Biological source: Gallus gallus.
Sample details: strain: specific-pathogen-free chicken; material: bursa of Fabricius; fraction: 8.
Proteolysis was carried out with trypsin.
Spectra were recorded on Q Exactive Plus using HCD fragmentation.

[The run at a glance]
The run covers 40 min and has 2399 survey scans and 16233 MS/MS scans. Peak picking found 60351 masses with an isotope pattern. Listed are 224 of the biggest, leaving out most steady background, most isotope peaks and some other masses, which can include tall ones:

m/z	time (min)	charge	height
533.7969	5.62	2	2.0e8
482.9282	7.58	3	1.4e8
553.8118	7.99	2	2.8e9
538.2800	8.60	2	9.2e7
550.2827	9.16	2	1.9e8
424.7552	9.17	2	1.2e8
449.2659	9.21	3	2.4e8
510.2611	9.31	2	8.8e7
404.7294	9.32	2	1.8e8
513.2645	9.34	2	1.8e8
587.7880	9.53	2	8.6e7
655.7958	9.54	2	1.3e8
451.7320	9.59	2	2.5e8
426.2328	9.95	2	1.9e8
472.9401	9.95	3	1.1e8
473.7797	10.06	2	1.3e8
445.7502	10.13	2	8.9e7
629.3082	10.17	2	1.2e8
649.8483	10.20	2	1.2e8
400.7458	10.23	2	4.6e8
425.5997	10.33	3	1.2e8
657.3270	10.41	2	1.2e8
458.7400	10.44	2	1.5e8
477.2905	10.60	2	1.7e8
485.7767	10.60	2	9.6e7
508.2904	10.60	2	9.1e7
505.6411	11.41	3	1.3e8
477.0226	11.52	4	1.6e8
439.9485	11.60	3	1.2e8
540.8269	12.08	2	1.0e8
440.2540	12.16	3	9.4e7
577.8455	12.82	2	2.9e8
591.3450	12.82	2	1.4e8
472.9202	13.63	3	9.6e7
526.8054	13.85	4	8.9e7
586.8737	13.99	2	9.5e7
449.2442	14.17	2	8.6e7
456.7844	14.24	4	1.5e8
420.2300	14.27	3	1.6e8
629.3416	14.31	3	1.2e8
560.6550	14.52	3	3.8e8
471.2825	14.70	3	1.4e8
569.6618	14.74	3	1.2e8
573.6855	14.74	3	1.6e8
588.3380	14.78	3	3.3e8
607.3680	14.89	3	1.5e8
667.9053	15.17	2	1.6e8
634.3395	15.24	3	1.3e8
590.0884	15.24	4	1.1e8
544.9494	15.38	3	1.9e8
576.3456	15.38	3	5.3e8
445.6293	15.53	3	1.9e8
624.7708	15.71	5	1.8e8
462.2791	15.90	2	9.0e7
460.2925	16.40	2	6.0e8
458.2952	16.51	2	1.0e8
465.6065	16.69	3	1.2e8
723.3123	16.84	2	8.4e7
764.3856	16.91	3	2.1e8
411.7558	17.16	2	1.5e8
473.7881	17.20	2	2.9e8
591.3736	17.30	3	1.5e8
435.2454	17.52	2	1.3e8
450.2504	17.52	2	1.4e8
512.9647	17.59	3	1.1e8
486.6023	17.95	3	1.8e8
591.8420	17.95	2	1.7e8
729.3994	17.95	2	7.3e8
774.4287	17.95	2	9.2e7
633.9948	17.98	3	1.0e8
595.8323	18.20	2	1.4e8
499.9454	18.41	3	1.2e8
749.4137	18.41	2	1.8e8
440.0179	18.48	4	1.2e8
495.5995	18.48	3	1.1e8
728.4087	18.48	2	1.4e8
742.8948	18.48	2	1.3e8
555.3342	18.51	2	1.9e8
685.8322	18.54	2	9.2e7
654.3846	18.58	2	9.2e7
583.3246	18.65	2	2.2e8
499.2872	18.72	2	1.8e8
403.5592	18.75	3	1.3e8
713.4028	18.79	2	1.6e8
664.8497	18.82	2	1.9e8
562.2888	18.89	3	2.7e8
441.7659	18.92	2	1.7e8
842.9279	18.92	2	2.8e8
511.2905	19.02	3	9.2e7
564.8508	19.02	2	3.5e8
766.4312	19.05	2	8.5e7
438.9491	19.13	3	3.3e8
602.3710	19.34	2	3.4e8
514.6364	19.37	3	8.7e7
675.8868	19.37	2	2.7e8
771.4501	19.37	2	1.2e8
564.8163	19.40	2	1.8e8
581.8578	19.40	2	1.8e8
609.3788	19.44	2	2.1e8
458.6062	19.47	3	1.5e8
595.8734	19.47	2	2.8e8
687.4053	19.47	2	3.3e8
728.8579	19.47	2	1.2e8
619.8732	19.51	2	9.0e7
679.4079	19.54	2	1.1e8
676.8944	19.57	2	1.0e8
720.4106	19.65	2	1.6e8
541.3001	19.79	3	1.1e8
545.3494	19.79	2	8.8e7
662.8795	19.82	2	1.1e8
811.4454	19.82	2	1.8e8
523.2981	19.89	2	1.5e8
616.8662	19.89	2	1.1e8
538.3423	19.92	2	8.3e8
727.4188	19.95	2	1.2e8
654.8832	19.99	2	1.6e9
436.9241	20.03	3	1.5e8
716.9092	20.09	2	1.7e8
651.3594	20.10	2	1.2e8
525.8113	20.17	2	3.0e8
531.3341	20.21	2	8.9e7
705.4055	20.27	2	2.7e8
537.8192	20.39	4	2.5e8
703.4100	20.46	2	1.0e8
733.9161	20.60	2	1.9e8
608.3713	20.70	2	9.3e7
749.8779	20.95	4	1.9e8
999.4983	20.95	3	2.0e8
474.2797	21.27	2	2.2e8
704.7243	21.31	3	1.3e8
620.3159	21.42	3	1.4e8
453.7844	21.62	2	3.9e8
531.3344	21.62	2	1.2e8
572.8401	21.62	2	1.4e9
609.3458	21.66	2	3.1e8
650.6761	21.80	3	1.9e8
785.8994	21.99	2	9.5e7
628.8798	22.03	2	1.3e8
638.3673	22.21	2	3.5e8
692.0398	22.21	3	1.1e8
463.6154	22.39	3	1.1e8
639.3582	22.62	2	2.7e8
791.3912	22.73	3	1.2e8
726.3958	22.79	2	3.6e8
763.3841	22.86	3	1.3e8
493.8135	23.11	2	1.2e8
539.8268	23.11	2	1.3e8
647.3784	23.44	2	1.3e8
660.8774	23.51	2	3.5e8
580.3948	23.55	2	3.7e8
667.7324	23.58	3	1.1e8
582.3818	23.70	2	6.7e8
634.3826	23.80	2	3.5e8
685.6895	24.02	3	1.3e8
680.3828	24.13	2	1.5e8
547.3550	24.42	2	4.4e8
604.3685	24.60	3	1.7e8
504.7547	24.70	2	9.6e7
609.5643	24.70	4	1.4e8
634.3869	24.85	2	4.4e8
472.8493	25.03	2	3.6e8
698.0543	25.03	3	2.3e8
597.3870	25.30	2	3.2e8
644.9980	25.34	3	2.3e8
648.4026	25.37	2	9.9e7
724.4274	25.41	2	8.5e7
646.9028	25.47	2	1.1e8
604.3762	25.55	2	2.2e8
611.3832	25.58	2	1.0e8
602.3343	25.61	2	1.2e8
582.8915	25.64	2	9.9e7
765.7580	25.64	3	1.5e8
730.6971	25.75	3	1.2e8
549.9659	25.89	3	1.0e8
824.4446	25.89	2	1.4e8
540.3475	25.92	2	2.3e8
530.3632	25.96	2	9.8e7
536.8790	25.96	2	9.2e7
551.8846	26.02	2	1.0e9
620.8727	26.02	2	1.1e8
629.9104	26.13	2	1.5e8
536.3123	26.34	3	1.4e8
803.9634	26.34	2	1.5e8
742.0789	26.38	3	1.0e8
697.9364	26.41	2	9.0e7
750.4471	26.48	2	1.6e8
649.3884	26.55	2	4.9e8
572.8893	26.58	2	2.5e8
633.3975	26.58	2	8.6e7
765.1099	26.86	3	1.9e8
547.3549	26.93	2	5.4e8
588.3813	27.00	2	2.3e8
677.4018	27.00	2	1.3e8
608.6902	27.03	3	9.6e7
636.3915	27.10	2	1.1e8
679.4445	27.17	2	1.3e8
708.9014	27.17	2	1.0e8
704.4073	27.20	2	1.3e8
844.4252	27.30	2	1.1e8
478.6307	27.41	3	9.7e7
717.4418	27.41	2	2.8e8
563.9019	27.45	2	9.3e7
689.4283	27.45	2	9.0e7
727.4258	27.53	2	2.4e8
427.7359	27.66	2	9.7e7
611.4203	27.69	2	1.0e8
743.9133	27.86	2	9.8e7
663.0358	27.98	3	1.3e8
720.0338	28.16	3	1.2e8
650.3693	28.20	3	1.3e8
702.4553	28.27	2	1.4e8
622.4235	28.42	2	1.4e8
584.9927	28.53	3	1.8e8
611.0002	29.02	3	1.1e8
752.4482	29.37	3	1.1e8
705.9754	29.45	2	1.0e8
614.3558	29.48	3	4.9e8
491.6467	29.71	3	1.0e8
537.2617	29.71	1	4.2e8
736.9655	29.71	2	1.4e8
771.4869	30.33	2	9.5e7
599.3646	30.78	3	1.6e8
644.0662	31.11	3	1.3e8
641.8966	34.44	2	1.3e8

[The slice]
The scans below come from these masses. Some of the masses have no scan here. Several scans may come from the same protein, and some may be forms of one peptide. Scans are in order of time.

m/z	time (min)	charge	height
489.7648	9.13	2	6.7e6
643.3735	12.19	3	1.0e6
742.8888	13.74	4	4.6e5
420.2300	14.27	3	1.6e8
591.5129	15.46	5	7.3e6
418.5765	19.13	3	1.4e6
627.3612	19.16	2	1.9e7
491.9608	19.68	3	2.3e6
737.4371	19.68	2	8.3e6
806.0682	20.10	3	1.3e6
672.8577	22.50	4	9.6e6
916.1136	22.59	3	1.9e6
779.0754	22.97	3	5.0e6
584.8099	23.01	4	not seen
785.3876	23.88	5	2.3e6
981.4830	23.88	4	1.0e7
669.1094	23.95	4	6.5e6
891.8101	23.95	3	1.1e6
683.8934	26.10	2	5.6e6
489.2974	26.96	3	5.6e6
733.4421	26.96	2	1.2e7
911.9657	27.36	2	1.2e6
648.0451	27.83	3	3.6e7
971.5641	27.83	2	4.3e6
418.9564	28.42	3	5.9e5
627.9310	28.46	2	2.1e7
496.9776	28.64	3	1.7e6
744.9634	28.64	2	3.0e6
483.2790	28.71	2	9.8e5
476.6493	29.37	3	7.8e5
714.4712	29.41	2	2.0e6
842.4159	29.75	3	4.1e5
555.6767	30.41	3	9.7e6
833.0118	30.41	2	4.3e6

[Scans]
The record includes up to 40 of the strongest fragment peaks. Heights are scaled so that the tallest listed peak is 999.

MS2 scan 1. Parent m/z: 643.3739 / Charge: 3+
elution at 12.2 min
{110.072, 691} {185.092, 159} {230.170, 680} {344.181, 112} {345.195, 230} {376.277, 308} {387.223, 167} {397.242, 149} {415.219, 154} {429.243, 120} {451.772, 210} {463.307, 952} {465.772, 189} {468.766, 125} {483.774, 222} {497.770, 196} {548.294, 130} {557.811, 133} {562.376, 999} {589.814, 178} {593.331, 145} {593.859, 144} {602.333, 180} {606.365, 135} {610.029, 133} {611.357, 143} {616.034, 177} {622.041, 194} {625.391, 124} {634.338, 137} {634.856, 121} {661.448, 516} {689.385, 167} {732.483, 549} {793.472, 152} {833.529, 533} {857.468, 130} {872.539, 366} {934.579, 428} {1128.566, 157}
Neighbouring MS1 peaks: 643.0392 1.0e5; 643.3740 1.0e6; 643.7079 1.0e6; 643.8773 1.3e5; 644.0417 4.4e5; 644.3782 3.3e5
Peak identities: nothing assigned
Top hit: unassigned

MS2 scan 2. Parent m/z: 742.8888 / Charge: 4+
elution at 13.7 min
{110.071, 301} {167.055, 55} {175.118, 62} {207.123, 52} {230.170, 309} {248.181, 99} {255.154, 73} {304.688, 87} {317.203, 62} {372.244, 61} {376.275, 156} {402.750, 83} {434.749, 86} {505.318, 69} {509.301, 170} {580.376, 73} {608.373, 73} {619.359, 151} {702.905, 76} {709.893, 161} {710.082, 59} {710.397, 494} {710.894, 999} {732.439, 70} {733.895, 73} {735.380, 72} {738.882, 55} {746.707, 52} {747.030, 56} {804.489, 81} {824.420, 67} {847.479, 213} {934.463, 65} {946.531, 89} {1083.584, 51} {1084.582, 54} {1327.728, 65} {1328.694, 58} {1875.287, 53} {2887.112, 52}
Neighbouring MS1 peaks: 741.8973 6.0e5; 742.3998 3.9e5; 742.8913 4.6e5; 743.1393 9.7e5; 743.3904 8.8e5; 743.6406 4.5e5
Peak identities: y1 +K[TMT6plex] (376.275); y2 +E (505.318); y3 +N (619.359); y4 +I (732.439); y5 +D (847.479); y6 +V (946.531); y7 +H (1083.584); b2 +[TMT6plex]-AA (372.244); b3 +H (509.301); b3^2+ (255.154); b4 +V (608.373); b4^2+ (304.688); b6^2+ +LM[Oxidation] (434.749); b13^2+ (824.420); b6-64 (804.489); b8-18 (1084.582); b15-18^2+ (934.463); a4 (580.376); immonium H (110.071); whole tag (230.170)
Top hit: [TMT6plex]-AAHVLM[Oxidation]PHESTVEHTHVDINEK[TMT6plex]
Confidence: 99%

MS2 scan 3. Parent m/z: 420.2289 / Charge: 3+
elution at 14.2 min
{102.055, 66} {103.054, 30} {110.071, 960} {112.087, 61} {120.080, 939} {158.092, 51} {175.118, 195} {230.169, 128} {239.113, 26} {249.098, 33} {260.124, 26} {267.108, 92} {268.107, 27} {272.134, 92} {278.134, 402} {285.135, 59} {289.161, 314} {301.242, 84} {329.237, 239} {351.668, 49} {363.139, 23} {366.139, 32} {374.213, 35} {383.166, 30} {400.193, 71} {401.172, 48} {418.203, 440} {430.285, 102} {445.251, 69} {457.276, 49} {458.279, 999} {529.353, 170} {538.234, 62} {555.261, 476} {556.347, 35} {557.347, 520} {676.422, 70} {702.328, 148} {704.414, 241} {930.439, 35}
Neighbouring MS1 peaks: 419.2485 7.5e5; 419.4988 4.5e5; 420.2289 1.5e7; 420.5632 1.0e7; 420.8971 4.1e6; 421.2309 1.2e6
Peak identities: y1 +R (175.118); y2 +N (289.161); y3 +E (418.203); y4 +H (555.261); y4^2+ (278.134); y5 +F (702.328); y5^2+ (351.668); y7 +EV (930.439); b1 +[TMT6plex]-V (329.237); b2 +E (458.279); b3 +V (557.347); b4 +F (704.414); y1-17 (158.092); y2-17 (272.134); y3-18 (400.193); y3-17 (401.172); y4-17 (538.234); a1 (301.242); a2 (430.285); a3 (529.353); a4 (676.422); internal HE-28 (239.113); internal HE-18 (249.098); internal HE (267.108); internal FH (285.135); immonium E (102.055); immonium H (110.071); immonium R-17 (112.087); immonium F (120.080); whole tag (230.169)
Top hit: [TMT6plex]-VEVFHENR
Confidence: 99%

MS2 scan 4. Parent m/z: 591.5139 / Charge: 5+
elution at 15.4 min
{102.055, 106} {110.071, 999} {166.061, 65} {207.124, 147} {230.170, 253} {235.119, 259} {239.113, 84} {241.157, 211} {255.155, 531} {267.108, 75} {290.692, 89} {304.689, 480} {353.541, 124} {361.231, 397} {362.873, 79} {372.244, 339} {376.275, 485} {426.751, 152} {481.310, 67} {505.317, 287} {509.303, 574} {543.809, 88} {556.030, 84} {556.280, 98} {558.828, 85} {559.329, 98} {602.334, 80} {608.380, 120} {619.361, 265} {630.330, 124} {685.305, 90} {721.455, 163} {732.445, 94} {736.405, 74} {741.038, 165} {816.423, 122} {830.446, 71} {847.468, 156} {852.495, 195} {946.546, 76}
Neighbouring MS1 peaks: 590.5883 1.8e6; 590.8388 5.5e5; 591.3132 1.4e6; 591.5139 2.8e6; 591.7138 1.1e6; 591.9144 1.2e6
Peak identities: y1 +K[TMT6plex] (376.275); y2 +E (505.317); y3 +N (619.361); y4 +I (732.445); y5 +D (847.468); y6 +V (946.546); b2 +[TMT6plex]-AA (372.244); b3 +H (509.303); b3^2+ (255.155); b4^2+ +V (304.689); b5 +L (721.455); b5^2+ (361.231); b6 +M (852.495); b6^2+ (426.751); b8^2+ +PH (543.809); b8^3+ (362.873); b13^2+ (816.423); b18^3+ (741.038); y3-17 (602.334); y5-17 (830.446); a3 (481.310); internal PH-28 (207.124); internal PH (235.119); internal HT (239.113); internal HE (267.108); immonium E (102.055); immonium H (110.071); whole tag (230.170)
Top hit: [TMT6plex]-AAHVLMPHESTVEHTHVDINEK[TMT6plex] picked at isotope +1
Confidence: 99%

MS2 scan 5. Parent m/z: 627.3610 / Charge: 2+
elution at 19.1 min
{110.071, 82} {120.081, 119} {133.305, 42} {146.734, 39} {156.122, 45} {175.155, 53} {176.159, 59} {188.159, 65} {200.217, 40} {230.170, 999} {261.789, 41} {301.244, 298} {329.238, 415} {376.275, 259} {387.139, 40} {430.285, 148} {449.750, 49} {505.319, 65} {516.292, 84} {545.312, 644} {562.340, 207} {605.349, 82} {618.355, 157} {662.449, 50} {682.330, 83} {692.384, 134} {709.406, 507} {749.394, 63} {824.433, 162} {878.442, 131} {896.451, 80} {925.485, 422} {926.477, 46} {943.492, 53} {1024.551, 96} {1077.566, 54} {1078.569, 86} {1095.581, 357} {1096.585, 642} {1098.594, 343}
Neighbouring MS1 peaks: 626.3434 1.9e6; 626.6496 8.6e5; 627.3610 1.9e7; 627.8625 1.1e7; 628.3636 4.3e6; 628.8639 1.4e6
Peak identities: y1 +K[TMT6plex] (376.275); y2 +E (505.319); y3 +G (562.340); y4 +F (709.406); y5 +D (824.433); y6 +T (925.485); b1 +[TMT6plex]-V (329.238); b2 +T (430.285); b3 +D (545.312); b4 +F (692.384); b5 +G (749.394); b6 +E (878.442); a1 (301.244); prec-18^2+ (618.355); immonium F (120.081); whole tag (230.170)
Top hit: [TMT6plex]-VTDFGEK[TMT6plex]
Confidence: 99%

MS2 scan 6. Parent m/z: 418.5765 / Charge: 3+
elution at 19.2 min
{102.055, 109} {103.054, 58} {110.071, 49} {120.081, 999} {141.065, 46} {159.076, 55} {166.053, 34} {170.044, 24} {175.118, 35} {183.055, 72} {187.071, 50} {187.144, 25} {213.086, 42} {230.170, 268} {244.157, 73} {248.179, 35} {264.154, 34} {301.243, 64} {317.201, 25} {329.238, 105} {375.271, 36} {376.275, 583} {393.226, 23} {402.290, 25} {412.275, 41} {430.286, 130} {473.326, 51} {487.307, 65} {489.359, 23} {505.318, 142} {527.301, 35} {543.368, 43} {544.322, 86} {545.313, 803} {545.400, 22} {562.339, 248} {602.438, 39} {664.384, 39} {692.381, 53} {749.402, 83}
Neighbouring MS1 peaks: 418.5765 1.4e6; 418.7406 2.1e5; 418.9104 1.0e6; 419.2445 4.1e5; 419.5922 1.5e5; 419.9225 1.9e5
The same neutral mass as scan 5, in a different charge state and at about the same time. The peaks in common include scan 5's b1, b2, b3, b4, b5, y1, y2 and y3.
Peak identities: y1 +K[TMT6plex] (376.275); y2 +E (505.318); y3 +G (562.339); b1 +[TMT6plex]-V (329.238); b2 +T (430.286); b3 +D (545.313); b4 +F (692.381); b5 +G (749.402); y2-18 (487.307); y2-18^2+ (244.157); b2-18 (412.275); b3-18 (527.301); a1 (301.243); a2 (402.290); a4 (664.384); internal GE-28 (159.076); internal GE (187.071); immonium E (102.055); immonium F (120.081); whole tag (230.170)
Top hit: [TMT6plex]-VTDFGEK[TMT6plex]
Confidence: 99%

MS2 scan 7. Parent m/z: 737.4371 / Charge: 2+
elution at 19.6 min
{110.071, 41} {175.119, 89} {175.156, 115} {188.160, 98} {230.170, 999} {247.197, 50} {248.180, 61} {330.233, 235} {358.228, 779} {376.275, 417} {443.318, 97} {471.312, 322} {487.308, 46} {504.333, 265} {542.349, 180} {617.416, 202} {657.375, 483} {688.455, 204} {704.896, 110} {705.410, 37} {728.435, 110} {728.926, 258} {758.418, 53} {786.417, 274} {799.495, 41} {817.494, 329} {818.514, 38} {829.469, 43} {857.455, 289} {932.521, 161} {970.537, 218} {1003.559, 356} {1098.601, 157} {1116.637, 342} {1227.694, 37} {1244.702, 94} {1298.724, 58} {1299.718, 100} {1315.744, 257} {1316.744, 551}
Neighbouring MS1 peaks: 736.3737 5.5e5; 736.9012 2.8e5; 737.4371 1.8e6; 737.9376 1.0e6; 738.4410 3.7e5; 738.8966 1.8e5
Peak identities: y1 +K[TMT6plex] (376.275); y2 +Q (504.333); y3 +L (617.416); y4 +A (688.455); y5 +E (817.494); y6 +D (932.521); y7 +A (1003.559); y8 +I (1116.637); b1 +[TMT6plex]-Q (358.228); b2 +I (471.312); b3 +A (542.349); b4 +D (657.375); b5 +E (786.417); b6 +A (857.455); b7 +L (970.537); b8 +Q (1098.601); y2-17 (487.308); a1 (330.233); a2 (443.318); a5 (758.418); prec-18^2+ (728.435); prec-17^2+ (728.926); whole tag (230.170)
Top hit: [TMT6plex]-QIADEALQK[TMT6plex]
Confidence: 99%

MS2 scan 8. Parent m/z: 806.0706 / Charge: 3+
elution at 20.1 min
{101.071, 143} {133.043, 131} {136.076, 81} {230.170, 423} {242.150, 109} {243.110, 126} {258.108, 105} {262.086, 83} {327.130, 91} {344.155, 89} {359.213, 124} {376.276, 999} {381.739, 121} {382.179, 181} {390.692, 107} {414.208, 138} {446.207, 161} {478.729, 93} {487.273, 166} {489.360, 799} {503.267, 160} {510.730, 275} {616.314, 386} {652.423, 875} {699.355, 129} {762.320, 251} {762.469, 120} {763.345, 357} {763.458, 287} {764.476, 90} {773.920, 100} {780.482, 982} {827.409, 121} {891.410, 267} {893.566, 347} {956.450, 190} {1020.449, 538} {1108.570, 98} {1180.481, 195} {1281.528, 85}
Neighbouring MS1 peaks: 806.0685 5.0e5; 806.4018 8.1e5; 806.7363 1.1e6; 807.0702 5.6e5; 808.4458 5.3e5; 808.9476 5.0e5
Peak identities: y1 +K[TMT6plex] (376.276); y2 +L (489.360); y3 +Y (652.423); y4 +Q (780.482); y5 +I (893.566); b1 +[TMT6plex]-E (359.213); b2 +Q (487.273); b3 +E (616.314); b4 +M[Oxidation] (763.345); b5 +Q (891.410); b6 +E (1020.449); b7 +C[Carbamidomethyl] (1180.481); b8 +T (1281.528); y4-18 (762.469); y4-17 (763.458); b4-64 (699.355); b5-64 (827.409); b6-64 (956.450); internal QI (242.150); internal NQ (243.110); internal QE (258.108); internal C[Carbamidomethyl]T (262.086); internal TNQ (344.155); immonium Q (101.071); immonium C(cam) (133.043); immonium Y (136.076); whole tag (230.170)
Top hit: [TMT6plex]-EQEM[Oxidation]QEC[Carbamidomethyl]TNQIQYLK[TMT6plex]
Confidence: 99%

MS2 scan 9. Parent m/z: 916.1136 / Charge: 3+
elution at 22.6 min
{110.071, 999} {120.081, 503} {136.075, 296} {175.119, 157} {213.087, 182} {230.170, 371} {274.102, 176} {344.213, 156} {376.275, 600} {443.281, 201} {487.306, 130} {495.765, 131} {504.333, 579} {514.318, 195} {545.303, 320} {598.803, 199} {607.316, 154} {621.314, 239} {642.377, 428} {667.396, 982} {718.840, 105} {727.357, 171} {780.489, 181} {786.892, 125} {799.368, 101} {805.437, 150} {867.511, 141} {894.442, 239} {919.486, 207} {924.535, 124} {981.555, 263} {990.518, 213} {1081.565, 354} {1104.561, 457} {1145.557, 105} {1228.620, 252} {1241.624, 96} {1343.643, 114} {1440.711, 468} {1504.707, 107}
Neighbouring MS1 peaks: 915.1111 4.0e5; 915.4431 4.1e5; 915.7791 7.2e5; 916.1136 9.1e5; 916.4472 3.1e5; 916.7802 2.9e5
Peak identities: y1 +R (175.119); y4 +QLE (545.303); y9 (1145.557); y12 +PDF (1504.707); b1 +[TMT6plex]-N (344.213); b2 +V (443.281); b3 +A (514.318); b4 +Q (642.377); b5 +Y (805.437); b6 +N (919.486); b7 +A (990.518); b8 +N (1104.561); b9 +H (1241.624); b9^2+ (621.314); b11^2+ +PD (727.357); y9-64 (1081.565); y12-64 (1440.711); b11-17^2+ (718.840); prec-64^3+ (894.442); internal PD (213.087); immonium H (110.071); immonium F (120.081); immonium Y (136.075); whole tag (230.170)
Top hit: [TMT6plex]-NVAQYNANHPDFPM[Oxidation]QIDQLER picked at isotope +1
Confidence: 95%

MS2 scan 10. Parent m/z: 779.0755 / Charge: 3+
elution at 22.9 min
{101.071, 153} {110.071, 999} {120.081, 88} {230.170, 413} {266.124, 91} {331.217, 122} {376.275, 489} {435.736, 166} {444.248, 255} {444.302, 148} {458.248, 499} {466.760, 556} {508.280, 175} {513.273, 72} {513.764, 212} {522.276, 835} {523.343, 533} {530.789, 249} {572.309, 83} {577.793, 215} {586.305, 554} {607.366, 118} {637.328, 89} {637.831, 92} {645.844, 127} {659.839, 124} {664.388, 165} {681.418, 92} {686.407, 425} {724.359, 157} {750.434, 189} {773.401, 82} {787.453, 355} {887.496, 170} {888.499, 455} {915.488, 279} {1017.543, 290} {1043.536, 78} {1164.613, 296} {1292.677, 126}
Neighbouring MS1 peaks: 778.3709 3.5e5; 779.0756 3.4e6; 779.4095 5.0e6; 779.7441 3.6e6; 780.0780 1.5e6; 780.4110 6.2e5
Peak identities: y1 +K[TMT6plex] (376.275); y2 +F (523.343); y3 +Y (686.407); y4 +T (787.453); y5 +T (888.499); y6 +E (1017.543); y7 +F (1164.613); y8 +Q (1292.677); b1 +[TMT6plex]-T (331.217); b2 +L (444.302); b3 +Y (607.366); b4 +G (664.388); b6 +NH (915.488); b6^2+ (458.248); b7 +Q (1043.536); b7^2+ (522.276); b8^2+ +Q (586.305); b9^2+ +F (659.839); b10^2+ +E (724.359); y8-18^2+ (637.831); b7-18^2+ (513.273); b7-17^2+ (513.764); b8-17^2+ (577.793); a6 (887.496); prec-17^3+ (773.401); internal HQ (266.124); immonium Q (101.071); immonium H (110.071); immonium F (120.081); whole tag (230.170)
Top hit: [TMT6plex]-TLYGNHQQFETTYFK[TMT6plex]
Confidence: 99%

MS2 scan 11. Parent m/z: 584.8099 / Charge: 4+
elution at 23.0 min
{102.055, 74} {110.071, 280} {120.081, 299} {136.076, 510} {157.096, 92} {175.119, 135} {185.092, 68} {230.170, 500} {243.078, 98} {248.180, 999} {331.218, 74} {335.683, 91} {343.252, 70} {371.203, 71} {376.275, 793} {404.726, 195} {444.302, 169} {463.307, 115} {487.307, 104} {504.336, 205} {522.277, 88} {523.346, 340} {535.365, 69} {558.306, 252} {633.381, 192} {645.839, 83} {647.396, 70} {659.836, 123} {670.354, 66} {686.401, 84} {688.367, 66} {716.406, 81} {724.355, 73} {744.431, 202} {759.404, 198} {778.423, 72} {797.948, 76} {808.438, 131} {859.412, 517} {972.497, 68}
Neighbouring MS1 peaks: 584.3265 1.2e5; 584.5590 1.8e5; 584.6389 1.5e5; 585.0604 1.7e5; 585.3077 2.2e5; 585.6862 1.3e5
Peak identities: y1 +K[TMT6plex] (376.275); y2 +F (523.346); y3 +Y (686.401); b1 +[TMT6plex]-T (331.218); b2 +L (444.302); b5 +YGN (778.423); b7^2+ +HQ (522.277); b9^2+ +QF (659.836); b10^2+ +E (724.355); immonium E (102.055); immonium H (110.071); immonium F (120.081); immonium Y (136.076); whole tag (230.170)
Top hit: [TMT6plex]-TLYGNHQQFETTYFK[TMT6plex] picked at isotope +1
Confidence: 99%

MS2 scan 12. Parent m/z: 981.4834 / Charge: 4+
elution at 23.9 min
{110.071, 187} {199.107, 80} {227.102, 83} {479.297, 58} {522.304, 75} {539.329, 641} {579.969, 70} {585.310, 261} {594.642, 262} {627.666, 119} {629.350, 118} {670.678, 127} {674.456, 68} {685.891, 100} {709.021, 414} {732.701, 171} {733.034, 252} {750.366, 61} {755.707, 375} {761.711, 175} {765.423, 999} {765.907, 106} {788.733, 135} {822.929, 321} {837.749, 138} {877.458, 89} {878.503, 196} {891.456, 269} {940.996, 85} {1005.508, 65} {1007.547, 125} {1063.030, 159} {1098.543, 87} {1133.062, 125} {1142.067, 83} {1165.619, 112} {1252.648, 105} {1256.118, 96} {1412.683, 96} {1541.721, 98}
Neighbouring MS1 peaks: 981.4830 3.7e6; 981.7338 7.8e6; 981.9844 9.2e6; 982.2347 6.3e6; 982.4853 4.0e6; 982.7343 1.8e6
Peak identities: y5 (539.329); y7 +PE (765.423); y8 +I (878.503); y9 +E (1007.547); y11 +GT (1165.619); y12 +S (1252.648); y13 +C[Carbamidomethyl] (1412.683); y14 +E (1541.721); b2 +[TMT6plex]-SK[TMT6plex] (674.456); b4^2+ +PW (479.297); b7^2+ +GEN (629.350); b8^2+ +I (685.891); b9^2+ +C[Carbamidomethyl] (765.907); b10^2+ +N (822.929); b11^2+ +H (891.456); b11^3+ (594.642); b12^2+ +V (940.996); b12^3+ (627.666); b13^2+ +E (1005.508); b13^3+ (670.678); b14^2+ +D (1063.030); b14^3+ (709.021); b15^2+ +A (1098.543); b15^3+ (732.701); b16^2+ +S (1142.067); b16^3+ (761.711); b18^2+ +VE (1256.118); b18^3+ (837.749); y5-17 (522.304); b16-18^2+ (1133.062); internal PE-28 (199.107); internal PE (227.102); immonium H (110.071); b15^3+ 13C (733.034)
Top hit: [TMT6plex]-SK[TMT6plex]PWGENIC[Carbamidomethyl]NHVEDASVEC[Carbamidomethyl]SGTEIPEPGPLR
Confidence: 99%

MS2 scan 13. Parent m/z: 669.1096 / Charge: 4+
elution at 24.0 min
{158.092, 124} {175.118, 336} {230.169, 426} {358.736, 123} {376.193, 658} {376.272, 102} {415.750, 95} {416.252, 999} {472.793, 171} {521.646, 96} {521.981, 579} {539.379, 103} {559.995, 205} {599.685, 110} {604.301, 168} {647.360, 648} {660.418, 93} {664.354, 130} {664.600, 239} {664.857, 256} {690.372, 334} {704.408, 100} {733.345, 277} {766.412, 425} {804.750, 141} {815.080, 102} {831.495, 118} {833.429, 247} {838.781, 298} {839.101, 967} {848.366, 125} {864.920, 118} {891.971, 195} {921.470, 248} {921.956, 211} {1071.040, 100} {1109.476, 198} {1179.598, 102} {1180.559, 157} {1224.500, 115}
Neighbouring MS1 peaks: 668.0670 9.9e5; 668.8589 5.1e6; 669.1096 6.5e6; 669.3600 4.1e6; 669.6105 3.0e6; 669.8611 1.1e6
Peak identities: y1 +R (175.118); y3 +NS (376.193); y5 +LD (604.301); y6 +E (733.345); y7 +D (848.366); y9 +NF (1109.476); y10 +D (1224.500); y12^2+ +FK[TMT6plex] (864.920); y13^2+ +I (921.470); b2^2+ +[TMT6plex]-K[TMT6plex]E (358.736); b3 +D (831.495); b3^2+ (416.252); b4^2+ +I (472.793); b7^3+ +FK[TMT6plex]D (521.981); b8^3+ +N (559.995); b10^3+ +FD (647.360); b11^3+ +E (690.372); b13^3+ +LD (766.412); b15^3+ +NS (833.429); y1-17 (158.092); prec-18^4+ (664.354); prec-17^4+ (664.600); whole tag (230.169); prec-17^4+ 13C (664.857)
Top hit: [TMT6plex]-K[TMT6plex]EDIFK[TMT6plex]DNFDELDNSR picked at isotope +1
Confidence: 99%

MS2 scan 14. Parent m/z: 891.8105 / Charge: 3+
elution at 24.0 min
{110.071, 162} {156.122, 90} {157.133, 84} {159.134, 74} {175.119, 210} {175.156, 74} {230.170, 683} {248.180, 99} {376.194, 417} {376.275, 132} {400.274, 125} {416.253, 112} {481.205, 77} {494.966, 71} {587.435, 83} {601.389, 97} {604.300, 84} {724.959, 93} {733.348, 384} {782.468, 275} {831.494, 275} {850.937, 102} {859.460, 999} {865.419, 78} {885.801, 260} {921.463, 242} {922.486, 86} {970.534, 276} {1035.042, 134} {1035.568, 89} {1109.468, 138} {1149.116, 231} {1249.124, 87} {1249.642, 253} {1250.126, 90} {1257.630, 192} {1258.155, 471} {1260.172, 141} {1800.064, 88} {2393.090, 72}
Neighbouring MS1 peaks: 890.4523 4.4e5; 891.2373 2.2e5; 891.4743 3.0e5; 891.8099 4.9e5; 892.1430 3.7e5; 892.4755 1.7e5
Peak identities: y1 +R (175.119); y3 +NS (376.194); y5 +LD (604.300); y6 +E (733.348); y9 +NFD (1109.468); y13^2+ (921.463); b1 +[TMT6plex]-K[TMT6plex] (587.435); b3 +ED (831.494); b3^2+ (416.253); b6^2+ +IFK[TMT6plex] (724.959); b7^2+ +D (782.468); b10^2+ +NFD (970.534); b11^2+ +E (1035.042); b13^2+ +LD (1149.116); b15^2+ +NS (1249.642); prec-17^3+ (885.801); whole tag (230.170)
Top hit: [TMT6plex]-K[TMT6plex]EDIFK[TMT6plex]DNFDELDNSR picked at isotope +1
Confidence: 99%

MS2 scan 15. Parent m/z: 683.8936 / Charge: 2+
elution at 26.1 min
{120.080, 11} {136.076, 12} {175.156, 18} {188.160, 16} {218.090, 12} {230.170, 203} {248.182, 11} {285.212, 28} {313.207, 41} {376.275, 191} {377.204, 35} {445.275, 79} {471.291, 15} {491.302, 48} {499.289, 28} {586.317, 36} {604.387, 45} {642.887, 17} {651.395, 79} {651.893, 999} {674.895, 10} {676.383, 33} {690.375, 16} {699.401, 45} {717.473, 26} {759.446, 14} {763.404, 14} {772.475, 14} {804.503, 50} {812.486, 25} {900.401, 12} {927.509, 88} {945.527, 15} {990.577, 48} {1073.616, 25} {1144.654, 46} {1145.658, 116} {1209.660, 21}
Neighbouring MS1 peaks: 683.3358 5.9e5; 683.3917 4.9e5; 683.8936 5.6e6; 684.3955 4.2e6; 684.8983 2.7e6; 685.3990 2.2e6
Peak identities: y1 +K[TMT6plex] (376.275); y2 +D (491.302); y3 +I (604.387); y4 +I (717.473); y5 +S (804.503); y6 +W (990.577); b1 +[TMT6plex]-M[Oxidation] (377.204); b4 +WSI (763.404); b2-64 (499.289); b3-64 (586.317); b4-64 (699.401); b5-64 (812.486); b6-64 (927.509); prec-64^2+ (651.893); prec-18^2+ (674.895); whole tag (230.170)
Top hit: [TMT6plex]-M[Oxidation]WSIIDK[TMT6plex]
Confidence: 99%

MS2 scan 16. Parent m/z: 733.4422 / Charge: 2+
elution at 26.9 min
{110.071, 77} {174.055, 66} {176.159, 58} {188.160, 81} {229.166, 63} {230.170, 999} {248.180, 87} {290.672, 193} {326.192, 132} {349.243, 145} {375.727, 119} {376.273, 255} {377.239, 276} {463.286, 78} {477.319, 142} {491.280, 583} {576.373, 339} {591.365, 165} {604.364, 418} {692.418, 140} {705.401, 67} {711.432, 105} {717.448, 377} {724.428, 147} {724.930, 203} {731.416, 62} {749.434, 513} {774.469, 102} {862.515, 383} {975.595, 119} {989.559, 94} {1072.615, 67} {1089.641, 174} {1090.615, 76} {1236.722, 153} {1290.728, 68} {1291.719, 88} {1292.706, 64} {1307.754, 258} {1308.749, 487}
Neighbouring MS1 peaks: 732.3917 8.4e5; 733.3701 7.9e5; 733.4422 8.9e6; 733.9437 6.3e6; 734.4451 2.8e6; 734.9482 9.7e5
Peak identities: y1 +K[TMT6plex] (376.273); y2 +T (477.319); y3 +N (591.365); y4 +T (692.418); y5 +G (749.434); y6 +L (862.515); y7 +I (975.595); y8 +N (1089.641); b1 +[TMT6plex]-F (377.239); b2 +N (491.280); b3 +I (604.364); b4 +L (717.448); b5 +G (774.469); b7 +TN (989.559); b8 +T (1090.615); y5-18 (731.416); a1 (349.243); a2 (463.286); a3 (576.373); prec-18^2+ (724.428); prec-17^2+ (724.930); whole tag (230.170)
Top hit: [TMT6plex]-FNILGTNTK[TMT6plex]
Confidence: 99%

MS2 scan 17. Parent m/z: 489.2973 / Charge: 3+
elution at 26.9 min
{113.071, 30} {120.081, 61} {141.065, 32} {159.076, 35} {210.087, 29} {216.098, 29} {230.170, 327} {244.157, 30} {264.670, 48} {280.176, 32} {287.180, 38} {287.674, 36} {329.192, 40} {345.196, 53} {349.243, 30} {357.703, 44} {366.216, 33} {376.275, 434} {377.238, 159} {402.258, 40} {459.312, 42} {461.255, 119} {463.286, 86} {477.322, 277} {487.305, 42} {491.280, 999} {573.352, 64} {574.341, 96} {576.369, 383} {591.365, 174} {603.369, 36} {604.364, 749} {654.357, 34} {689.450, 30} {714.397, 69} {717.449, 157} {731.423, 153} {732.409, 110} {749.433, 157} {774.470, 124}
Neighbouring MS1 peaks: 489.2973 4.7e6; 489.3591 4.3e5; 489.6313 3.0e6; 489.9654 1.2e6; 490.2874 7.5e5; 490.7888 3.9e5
The same neutral mass as scan 16, at another charge and at about the same time. Recurring here: scan 16's b2, b3, b4, b5, y1, y2, y3 and y5.
Peak identities: y1 +K[TMT6plex] (376.275); y2 +T (477.322); y3 +N (591.365); y5 +GT (749.433); b1 +[TMT6plex]-F (377.238); b2 +N (491.280); b3 +I (604.364); b4 +L (717.449); b5 +G (774.470); y2-18 (459.312); y3-18 (573.352); y3-17 (574.341); y3-18^2+ (287.180); y3-17^2+ (287.674); y5-18 (731.423); y5-17 (732.409); y5-18^2+ (366.216); a1 (349.243); a2 (463.286); a3 (576.369); a4 (689.450); internal GT-18 (141.065); internal GT (159.076); internal TN (216.098); immonium F (120.081); whole tag (230.170)
Top hit: [TMT6plex]-FNILGTNTK[TMT6plex]
Confidence: 99%

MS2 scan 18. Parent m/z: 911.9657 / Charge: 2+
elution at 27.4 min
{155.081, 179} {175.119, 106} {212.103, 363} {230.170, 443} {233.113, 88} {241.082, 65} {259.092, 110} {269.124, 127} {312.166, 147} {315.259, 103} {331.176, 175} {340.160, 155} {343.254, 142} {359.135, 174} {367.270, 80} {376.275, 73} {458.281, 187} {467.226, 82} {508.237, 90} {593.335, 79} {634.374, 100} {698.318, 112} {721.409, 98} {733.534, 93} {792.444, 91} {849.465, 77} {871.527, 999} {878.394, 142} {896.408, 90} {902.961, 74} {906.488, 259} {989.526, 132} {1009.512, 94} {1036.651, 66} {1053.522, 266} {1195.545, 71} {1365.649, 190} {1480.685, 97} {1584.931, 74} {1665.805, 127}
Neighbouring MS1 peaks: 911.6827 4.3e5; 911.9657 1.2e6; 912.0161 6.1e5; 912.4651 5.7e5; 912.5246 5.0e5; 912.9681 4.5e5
Peak identities: y1 +R (175.119); y4 +AMM (508.237); y10 (1195.545); y12 +GL (1365.649); y13 +N[Deamidated] (1480.685); b1 +[TMT6plex]-I (343.254); b2 +N[Deamidated] (458.281); a1 (315.259); prec-18^2+ (902.961); whole tag (230.170)
Top hit: [TMT6plex]-IN[Deamidated]GLTVEQTEAMMR
Confidence: 80%
Alternatives: something else (confidence 20%)

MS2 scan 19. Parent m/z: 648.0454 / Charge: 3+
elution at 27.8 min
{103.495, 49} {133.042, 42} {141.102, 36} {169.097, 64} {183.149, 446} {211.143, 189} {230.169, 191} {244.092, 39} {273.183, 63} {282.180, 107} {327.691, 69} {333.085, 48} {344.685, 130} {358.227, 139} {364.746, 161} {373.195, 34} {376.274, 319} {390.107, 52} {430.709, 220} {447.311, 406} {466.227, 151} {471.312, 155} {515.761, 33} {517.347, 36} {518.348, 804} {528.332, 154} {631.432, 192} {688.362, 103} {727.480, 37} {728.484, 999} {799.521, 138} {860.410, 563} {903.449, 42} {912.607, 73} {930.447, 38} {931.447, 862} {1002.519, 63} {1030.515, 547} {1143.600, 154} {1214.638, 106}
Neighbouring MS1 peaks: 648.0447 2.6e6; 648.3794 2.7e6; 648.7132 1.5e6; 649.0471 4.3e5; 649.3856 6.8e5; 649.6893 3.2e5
Peak identities: y1 +K[TMT6plex] (376.274); y2 +A (447.311); y3 +A (518.348); y4 +I (631.432); y5 +P (728.484); y5^2+ (364.746); y6 +A (799.521); y7 +L (912.607); b1 +[TMT6plex]-Q (358.227); b2 +L (471.312); b3 +G (528.332); b4 +C[Carbamidomethyl] (688.362); b6 +GD (860.410); b7 +A (931.447); b8 +V (1030.515); b9 +L (1143.600); b10 +A (1214.638); a7 (903.449); a8 (1002.519); internal AP-28 (141.102); internal AP (169.097); internal PI-28 (183.149); internal PI (211.143); internal GDA (244.092); internal LAP (282.180); internal C[Carbamidomethyl]GD (333.085); internal GC[Carbamidomethyl]GD (390.107); immonium C(cam) (133.042); whole tag (230.169)
Top hit: [TMT6plex]-QLGC[Carbamidomethyl]GDAVLAPIAAK[TMT6plex]
Confidence: 99%

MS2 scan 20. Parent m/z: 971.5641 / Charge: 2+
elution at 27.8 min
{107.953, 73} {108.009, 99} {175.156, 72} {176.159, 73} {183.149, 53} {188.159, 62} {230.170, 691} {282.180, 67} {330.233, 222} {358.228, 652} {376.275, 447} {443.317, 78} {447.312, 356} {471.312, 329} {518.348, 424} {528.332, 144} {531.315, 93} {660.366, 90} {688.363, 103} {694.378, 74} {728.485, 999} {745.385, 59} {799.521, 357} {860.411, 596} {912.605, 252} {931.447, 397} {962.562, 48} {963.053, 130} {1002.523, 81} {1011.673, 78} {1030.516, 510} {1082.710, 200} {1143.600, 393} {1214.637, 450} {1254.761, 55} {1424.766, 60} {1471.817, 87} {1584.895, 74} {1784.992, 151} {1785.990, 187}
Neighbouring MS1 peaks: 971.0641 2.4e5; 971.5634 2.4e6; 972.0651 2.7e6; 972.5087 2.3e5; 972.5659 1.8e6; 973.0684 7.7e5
Same neutral mass as scan 19, in a different charge state and at about the same time. Shared peaks include that scan's b9, b10, y1, y2, y3, y5, y6 and y7.
Peak identities: y1 +K[TMT6plex] (376.275); y2 +A (447.312); y3 +A (518.348); y5 +PI (728.485); y6 +A (799.521); y7 +L (912.605); y8 +V (1011.673); y9 +A (1082.710); y11 +GD (1254.761); y13 +GC[Carbamidomethyl] (1471.817); y14 +L (1584.895); b1 +[TMT6plex]-Q (358.228); b2 +L (471.312); b3 +G (528.332); b4 +C[Carbamidomethyl] (688.363); b5 +G (745.385); b6 +D (860.411); b7 +A (931.447); b8 +V (1030.516); b9 +L (1143.600); b10 +A (1214.637); b12 +PI (1424.766); a1 (330.233); a2 (443.317); a4 (660.366); a8 (1002.523); prec-18^2+ (962.562); prec-17^2+ (963.053); internal LAP (282.180); whole tag (230.170)
Top hit: [TMT6plex]-QLGC[Carbamidomethyl]GDAVLAPIAAK[TMT6plex]
Confidence: 99%

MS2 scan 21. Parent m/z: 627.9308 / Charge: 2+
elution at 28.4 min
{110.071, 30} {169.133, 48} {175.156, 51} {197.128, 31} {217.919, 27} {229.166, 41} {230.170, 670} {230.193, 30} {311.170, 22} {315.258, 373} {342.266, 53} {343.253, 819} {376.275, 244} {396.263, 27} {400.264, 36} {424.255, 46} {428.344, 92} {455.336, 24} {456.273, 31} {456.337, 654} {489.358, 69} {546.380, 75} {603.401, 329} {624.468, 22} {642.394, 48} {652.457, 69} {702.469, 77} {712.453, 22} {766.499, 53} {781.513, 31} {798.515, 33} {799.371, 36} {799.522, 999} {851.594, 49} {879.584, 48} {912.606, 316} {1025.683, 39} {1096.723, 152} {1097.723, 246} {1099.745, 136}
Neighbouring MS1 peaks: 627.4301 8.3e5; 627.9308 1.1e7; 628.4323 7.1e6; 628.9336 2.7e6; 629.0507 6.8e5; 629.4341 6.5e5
Peak identities: y1 +K[TMT6plex] (376.275); y2 +I (489.358); y3 +G (546.380); y4 +G (603.401); y5 +V (702.469); y6 +P (799.522); y6^2+ (400.264); y7 +L (912.606); b1 +[TMT6plex]-I (343.253); b2 +L (456.337); b4 +PV (652.457); b6 +GG (766.499); b7 +I (879.584); a1 (315.258); a2 (428.344); a7 (851.594); internal PV-28 (169.133); internal PV (197.128); internal PVGG (311.170); internal PVGGI (424.255); whole tag (230.170)
Top hit: [TMT6plex]-ILPVGGIK[TMT6plex]
Confidence: 98%

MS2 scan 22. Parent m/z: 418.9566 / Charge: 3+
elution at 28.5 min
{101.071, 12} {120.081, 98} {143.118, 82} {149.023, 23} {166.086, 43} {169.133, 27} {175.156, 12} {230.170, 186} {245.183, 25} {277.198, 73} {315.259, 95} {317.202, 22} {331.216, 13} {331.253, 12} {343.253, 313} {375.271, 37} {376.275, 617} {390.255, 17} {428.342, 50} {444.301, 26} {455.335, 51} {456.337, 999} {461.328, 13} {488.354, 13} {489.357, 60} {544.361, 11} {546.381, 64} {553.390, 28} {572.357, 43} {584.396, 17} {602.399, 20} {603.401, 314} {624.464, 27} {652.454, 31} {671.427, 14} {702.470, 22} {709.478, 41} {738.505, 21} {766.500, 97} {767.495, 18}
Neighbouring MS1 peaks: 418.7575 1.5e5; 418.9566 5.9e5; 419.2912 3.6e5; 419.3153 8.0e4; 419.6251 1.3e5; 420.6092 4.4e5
The same neutral mass as scan 21, in a different charge state and at about the same time. The peaks in common include scan 21's b2, b4, b6, y1, y2, y3, y4 and y5.
Peak identities: y1 +K[TMT6plex] (376.275); y2 +I (489.357); y2^2+ (245.183); y3 +G (546.381); y4 +G (603.401); y5 +V (702.470); b1 +[TMT6plex]-I (343.253); b2 +L (456.337); b3 +P (553.390); b4 +V (652.454); b5 +G (709.478); b6 +G (766.500); a1 (315.259); a2 (428.342); a4 (624.464); a6 (738.505); whole tag (230.170)
Top hit: [TMT6plex]-ILPVGGIK[TMT6plex]
Confidence: 99%

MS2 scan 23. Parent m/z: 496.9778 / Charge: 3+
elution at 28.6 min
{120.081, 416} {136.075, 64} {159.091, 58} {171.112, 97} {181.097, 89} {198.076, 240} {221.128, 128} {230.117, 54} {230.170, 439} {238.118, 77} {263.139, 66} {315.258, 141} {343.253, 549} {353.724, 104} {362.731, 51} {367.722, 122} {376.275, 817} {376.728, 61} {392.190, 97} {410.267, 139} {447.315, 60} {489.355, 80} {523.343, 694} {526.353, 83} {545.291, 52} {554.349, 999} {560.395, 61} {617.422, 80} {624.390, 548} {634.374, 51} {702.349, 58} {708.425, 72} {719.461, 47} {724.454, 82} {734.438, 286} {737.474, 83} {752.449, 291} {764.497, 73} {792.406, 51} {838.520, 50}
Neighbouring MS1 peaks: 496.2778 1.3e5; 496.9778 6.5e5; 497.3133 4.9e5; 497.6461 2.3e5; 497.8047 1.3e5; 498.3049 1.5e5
Peak identities: y1 +K[TMT6plex] (376.275); y2 +F (523.343); y3 +T (624.390); y4 +L (737.474); y5 +T (838.520); b1 +[TMT6plex]-L (343.253); b4 +PGG (554.349); b6 +PT (752.449); y4-18 (719.461); b6-18 (734.438); a1 (315.258); a4 (526.353); a6 (724.454); immonium F (120.081); whole tag (230.170)
Top hit: [TMT6plex]-LPGGPTLTFK[TMT6plex]
Confidence: 99%

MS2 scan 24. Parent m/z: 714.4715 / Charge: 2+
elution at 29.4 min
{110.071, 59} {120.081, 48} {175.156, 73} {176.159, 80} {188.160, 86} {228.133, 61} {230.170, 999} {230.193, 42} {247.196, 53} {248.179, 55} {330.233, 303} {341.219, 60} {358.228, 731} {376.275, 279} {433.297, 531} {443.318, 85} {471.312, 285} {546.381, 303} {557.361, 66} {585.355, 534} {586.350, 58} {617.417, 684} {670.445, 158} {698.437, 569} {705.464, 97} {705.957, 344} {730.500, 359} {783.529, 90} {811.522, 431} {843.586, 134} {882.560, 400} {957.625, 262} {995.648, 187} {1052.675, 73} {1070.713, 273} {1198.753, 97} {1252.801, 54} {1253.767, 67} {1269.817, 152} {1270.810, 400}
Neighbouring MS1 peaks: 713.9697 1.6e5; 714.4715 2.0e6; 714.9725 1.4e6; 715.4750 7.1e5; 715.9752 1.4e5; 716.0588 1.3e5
Peak identities: y1 +K[TMT6plex] (376.275); y2 +G (433.297); y3 +L (546.381); y4 +A (617.417); y5 +I (730.500); y6 +L (843.586); y7 +N (957.625); y8 +L (1070.713); b1 +[TMT6plex]-Q (358.228); b2 +L (471.312); b3 +N (585.355); b4 +L (698.437); b5 +I (811.522); b6 +A (882.560); b7 +L (995.648); a1 (330.233); a2 (443.318); a3 (557.361); a4 (670.445); a5 (783.529); prec-18^2+ (705.464); prec-17^2+ (705.957); internal LN (228.133); internal LNL (341.219); whole tag (230.170)
Top hit: [TMT6plex]-QLNLIALGK[TMT6plex]
Confidence: 99%

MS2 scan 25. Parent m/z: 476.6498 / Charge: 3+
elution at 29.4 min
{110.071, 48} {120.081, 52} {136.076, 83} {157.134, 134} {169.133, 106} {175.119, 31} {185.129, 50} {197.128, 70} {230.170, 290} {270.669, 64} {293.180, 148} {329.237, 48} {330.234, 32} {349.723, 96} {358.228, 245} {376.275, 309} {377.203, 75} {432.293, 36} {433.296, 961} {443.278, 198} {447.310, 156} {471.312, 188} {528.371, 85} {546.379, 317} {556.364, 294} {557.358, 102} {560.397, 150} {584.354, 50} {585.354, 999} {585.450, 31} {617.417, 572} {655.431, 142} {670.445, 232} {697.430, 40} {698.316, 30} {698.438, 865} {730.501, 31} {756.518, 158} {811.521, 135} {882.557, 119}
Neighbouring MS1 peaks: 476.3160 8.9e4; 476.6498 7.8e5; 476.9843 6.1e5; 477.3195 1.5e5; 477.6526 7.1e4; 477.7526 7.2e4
The same neutral mass as scan 24, at another charge and at about the same time. The peaks in common include scan 24's b4, b5, b6, y1, y2, y3, y4 and y5.
Peak identities: y1 +K[TMT6plex] (376.275); y2 +G (433.296); y3 +L (546.379); y4 +A (617.417); y5 +I (730.501); b1 +[TMT6plex]-Q (358.228); b2 +L (471.312); b3 +N (585.354); b4 +L (698.438); b5 +I (811.521); b6 +A (882.557); y3-18 (528.371); a1 (330.234); a3 (557.358); a4 (670.445); internal IA-28 (157.134); internal IA (185.129); whole tag (230.170)
Top hit: [TMT6plex]-QLNLIALGK[TMT6plex]
Confidence: 99%

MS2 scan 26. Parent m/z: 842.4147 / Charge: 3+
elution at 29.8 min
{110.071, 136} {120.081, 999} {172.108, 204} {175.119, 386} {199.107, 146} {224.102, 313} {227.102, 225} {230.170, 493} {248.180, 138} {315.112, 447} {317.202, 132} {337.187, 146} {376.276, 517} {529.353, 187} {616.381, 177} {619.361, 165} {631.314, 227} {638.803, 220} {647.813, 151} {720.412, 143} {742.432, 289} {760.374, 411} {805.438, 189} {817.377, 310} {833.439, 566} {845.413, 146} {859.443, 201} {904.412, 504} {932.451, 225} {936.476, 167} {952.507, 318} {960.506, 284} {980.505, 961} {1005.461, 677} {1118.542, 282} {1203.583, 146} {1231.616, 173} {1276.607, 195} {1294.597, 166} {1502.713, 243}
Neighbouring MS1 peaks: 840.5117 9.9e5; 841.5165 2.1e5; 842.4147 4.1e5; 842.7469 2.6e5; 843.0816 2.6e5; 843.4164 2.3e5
Peak identities: y1 +R (175.119); y5 (631.314); y7 +GE (817.377); y8 +S (904.412); y9 +T (1005.461); y10 +L (1118.542); y11 +L (1231.616); b1 +[TMT6plex]-S (317.202); b3 +VL (529.353); b4 +S (616.381); b6 +GC[Carbamidomethyl] (833.439); b7 +F (980.505); b10 +PGC[Carbamidomethyl] (1294.597); b10-18 (1276.607); a6 (805.438); a7 (952.507); internal PGC[Carbamidomethyl] (315.112); immonium F (120.081); whole tag (230.170)
Top hit: [TMT6plex]-SVLSGC[Carbamidomethyl]FPGC[Carbamidomethyl]LLTSGEAEQQR
Confidence: 99%

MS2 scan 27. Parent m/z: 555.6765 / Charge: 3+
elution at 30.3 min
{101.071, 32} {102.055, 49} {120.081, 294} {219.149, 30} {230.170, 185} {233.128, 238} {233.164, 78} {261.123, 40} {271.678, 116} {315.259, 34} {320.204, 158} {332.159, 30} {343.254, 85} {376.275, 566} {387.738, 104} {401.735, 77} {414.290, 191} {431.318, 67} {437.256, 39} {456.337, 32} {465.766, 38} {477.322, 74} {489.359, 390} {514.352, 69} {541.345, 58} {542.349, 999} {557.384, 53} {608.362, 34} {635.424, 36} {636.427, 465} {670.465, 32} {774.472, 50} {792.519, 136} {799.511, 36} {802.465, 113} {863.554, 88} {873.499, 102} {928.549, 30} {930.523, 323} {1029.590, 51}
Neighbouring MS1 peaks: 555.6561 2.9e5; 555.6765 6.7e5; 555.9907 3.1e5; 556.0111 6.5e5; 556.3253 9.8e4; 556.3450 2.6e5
Peak identities: y1 +K[TMT6plex] (376.275); y2 +L (489.359); y3 +F (636.427); y5 +GV (792.519); y6 +A (863.554); b1 +[TMT6plex]-L (343.254); b2 +A (414.290); b3 +Q (542.349); b5 +PY (802.465); b6 +A (873.499); b7 +G (930.523); b8 +V (1029.590); a1 (315.259); a3 (514.352); a5 (774.472); internal PY-28 (233.128); internal PY (261.123); internal PYA (332.159); immonium Q (101.071); immonium F (120.081); whole tag (230.170)
Top hit: [TMT6plex]-LAQPYAGVFLK[TMT6plex]
Confidence: 99%
Probably mixed in: [TMT6plex]-LITLEEEMTK[TMT6plex], 3+, precursor 555.66. Ions: b2 (456.337); y2 (477.322); b3 (557.384); y3 (608.362); b4 (670.465); b5 (799.511); b6 (928.549)

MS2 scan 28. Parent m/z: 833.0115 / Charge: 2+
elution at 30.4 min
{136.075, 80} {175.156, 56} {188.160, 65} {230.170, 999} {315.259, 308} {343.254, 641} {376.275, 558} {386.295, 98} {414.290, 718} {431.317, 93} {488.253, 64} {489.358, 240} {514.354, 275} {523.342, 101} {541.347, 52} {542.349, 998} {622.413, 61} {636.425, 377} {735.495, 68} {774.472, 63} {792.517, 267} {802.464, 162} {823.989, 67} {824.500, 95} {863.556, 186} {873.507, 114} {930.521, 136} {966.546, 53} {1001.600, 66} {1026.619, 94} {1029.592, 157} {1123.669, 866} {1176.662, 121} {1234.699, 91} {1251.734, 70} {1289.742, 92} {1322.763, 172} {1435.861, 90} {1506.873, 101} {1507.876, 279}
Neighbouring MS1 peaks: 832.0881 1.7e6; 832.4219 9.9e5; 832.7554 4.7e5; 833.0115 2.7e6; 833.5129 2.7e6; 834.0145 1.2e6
Same neutral mass as scan 27, in a different charge state and at about the same time. Recurring here: that scan's b6, b7, b8, y1, y2, y3, y5 and y6.
Peak identities: y1 +K[TMT6plex] (376.275); y2 +L (489.358); y3 +F (636.425); y4 +V (735.495); y5 +G (792.517); y6 +A (863.556); y7 +Y (1026.619); y8 +P (1123.669); y9 +Q (1251.734); y10 +A (1322.763); b1 +[TMT6plex]-L (343.254); b2 +A (414.290); b3 +Q (542.349); b5 +PY (802.464); b6 +A (873.507); b7 +G (930.521); b8 +V (1029.592); b9 +F (1176.662); b10 +L (1289.742); y9-17 (1234.699); a1 (315.259); a2 (386.295); a3 (514.354); a5 (774.472); a8 (1001.600); prec-17^2+ (824.500); internal PYAGV (488.253); immonium Y (136.075); whole tag (230.170)
Top hit: [TMT6plex]-LAQPYAGVFLK[TMT6plex]
Confidence: 99%

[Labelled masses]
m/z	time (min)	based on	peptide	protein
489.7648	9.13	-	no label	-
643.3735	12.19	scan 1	no label	-
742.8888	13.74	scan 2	[TMT6plex]-AAHVLM[Oxidation]PHESTVEHTHVDINEK[TMT6plex]	NT5C2
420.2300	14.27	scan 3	[TMT6plex]-VEVFHENR	PIT54
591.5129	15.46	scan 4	[TMT6plex]-AAHVLMPHESTVEHTHVDINEK[TMT6plex] picked at isotope +1	NT5C2
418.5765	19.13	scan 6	[TMT6plex]-VTDFGEK[TMT6plex]	DYNC1H1
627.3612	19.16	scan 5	[TMT6plex]-VTDFGEK[TMT6plex]	DYNC1H1
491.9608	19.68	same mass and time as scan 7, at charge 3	[TMT6plex]-QIADEALQK[TMT6plex]	ACSS2
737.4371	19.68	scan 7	[TMT6plex]-QIADEALQK[TMT6plex]	ACSS2
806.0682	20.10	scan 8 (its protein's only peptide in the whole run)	[TMT6plex]-EQEM[Oxidation]QEC[Carbamidomethyl]TNQIQYLK[TMT6plex]	WTAP (rests on one peptide)
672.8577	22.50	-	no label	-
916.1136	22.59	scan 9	[TMT6plex]-NVAQYNANHPDFPM[Oxidation]QIDQLER picked at isotope +1	DYNC1H1
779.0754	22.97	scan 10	[TMT6plex]-TLYGNHQQFETTYFK[TMT6plex]	ACSS2
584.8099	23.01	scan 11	[TMT6plex]-TLYGNHQQFETTYFK[TMT6plex] picked at isotope +1	ACSS2
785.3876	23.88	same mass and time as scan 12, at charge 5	[TMT6plex]-SK[TMT6plex]PWGENIC[Carbamidomethyl]NHVEDASVEC[Carbamidomethyl]SGTEIPEPGPLR	PIT54
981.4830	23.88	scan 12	[TMT6plex]-SK[TMT6plex]PWGENIC[Carbamidomethyl]NHVEDASVEC[Carbamidomethyl]SGTEIPEPGPLR	PIT54
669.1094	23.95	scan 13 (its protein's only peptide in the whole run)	[TMT6plex]-K[TMT6plex]EDIFK[TMT6plex]DNFDELDNSR picked at isotope +1	TUBG1 (rests on one peptide)
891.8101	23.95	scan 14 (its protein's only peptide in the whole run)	[TMT6plex]-K[TMT6plex]EDIFK[TMT6plex]DNFDELDNSR picked at isotope +1	TUBG1 (rests on one peptide)
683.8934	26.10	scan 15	[TMT6plex]-M[Oxidation]WSIIDK[TMT6plex]	ACSS2
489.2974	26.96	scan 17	[TMT6plex]-FNILGTNTK[TMT6plex]	STAT3
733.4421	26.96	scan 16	[TMT6plex]-FNILGTNTK[TMT6plex]	STAT3
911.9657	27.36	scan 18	[TMT6plex]-IN[Deamidated]GLTVEQTEAMMR (uncertain)	DYNC1H1, if the peptide is right
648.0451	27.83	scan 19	[TMT6plex]-QLGC[Carbamidomethyl]GDAVLAPIAAK[TMT6plex]	PIT54
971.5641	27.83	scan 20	[TMT6plex]-QLGC[Carbamidomethyl]GDAVLAPIAAK[TMT6plex]	PIT54
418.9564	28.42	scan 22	[TMT6plex]-ILPVGGIK[TMT6plex]	LONP1
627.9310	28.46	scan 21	[TMT6plex]-ILPVGGIK[TMT6plex]	LONP1
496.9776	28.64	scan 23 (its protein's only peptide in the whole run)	[TMT6plex]-LPGGPTLTFK[TMT6plex]	Peter pan homolog (A0A8V0X785) (rests on one peptide)
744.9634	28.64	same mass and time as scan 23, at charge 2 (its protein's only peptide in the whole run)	[TMT6plex]-LPGGPTLTFK[TMT6plex]	Peter pan homolog (A0A8V0X785) (rests on one peptide)
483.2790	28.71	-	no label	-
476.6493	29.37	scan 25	[TMT6plex]-QLNLIALGK[TMT6plex]	TOP3B
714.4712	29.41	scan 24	[TMT6plex]-QLNLIALGK[TMT6plex]	TOP3B
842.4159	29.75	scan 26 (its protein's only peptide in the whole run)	[TMT6plex]-SVLSGC[Carbamidomethyl]FPGC[Carbamidomethyl]LLTSGEAEQQR	GNA13 (rests on one peptide)
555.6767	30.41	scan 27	[TMT6plex]-LAQPYAGVFLK[TMT6plex]	LONP1
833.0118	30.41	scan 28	[TMT6plex]-LAQPYAGVFLK[TMT6plex]	LONP1

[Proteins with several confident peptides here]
- Scans 3, 12, 19 and 20: 3 peptides of Soluble scavenger receptor cysteine-rich domain-containing protein SSC5D (PIT54, A0A8V0XEL0). These scans cover residues 148-178, 217-231 and 410-417 of its 508 residues.
- Scans 5, 6 and 9: 2 peptides of Dynein heavy chain, cytosolic (DYNC1H1, F1NKL4). These scans cover residues 235-241 and 2474-2494 of its 4652 residues. Scan 18 may belong here too.
- Scans 7, 10, 11 and 15: 3 peptides of Propionate--CoA ligase (ACSS2, A0A8V0ZV64). These scans cover residues 210-218, 389-395 and 523-537 of its 729 residues.
- Scans 21, 22, 27 and 28: 2 peptides of Lon protease homolog, mitochondrial (LONP1, A0A1D5NYJ2). These scans cover residues 140-150 and 866-873 of its 932 residues.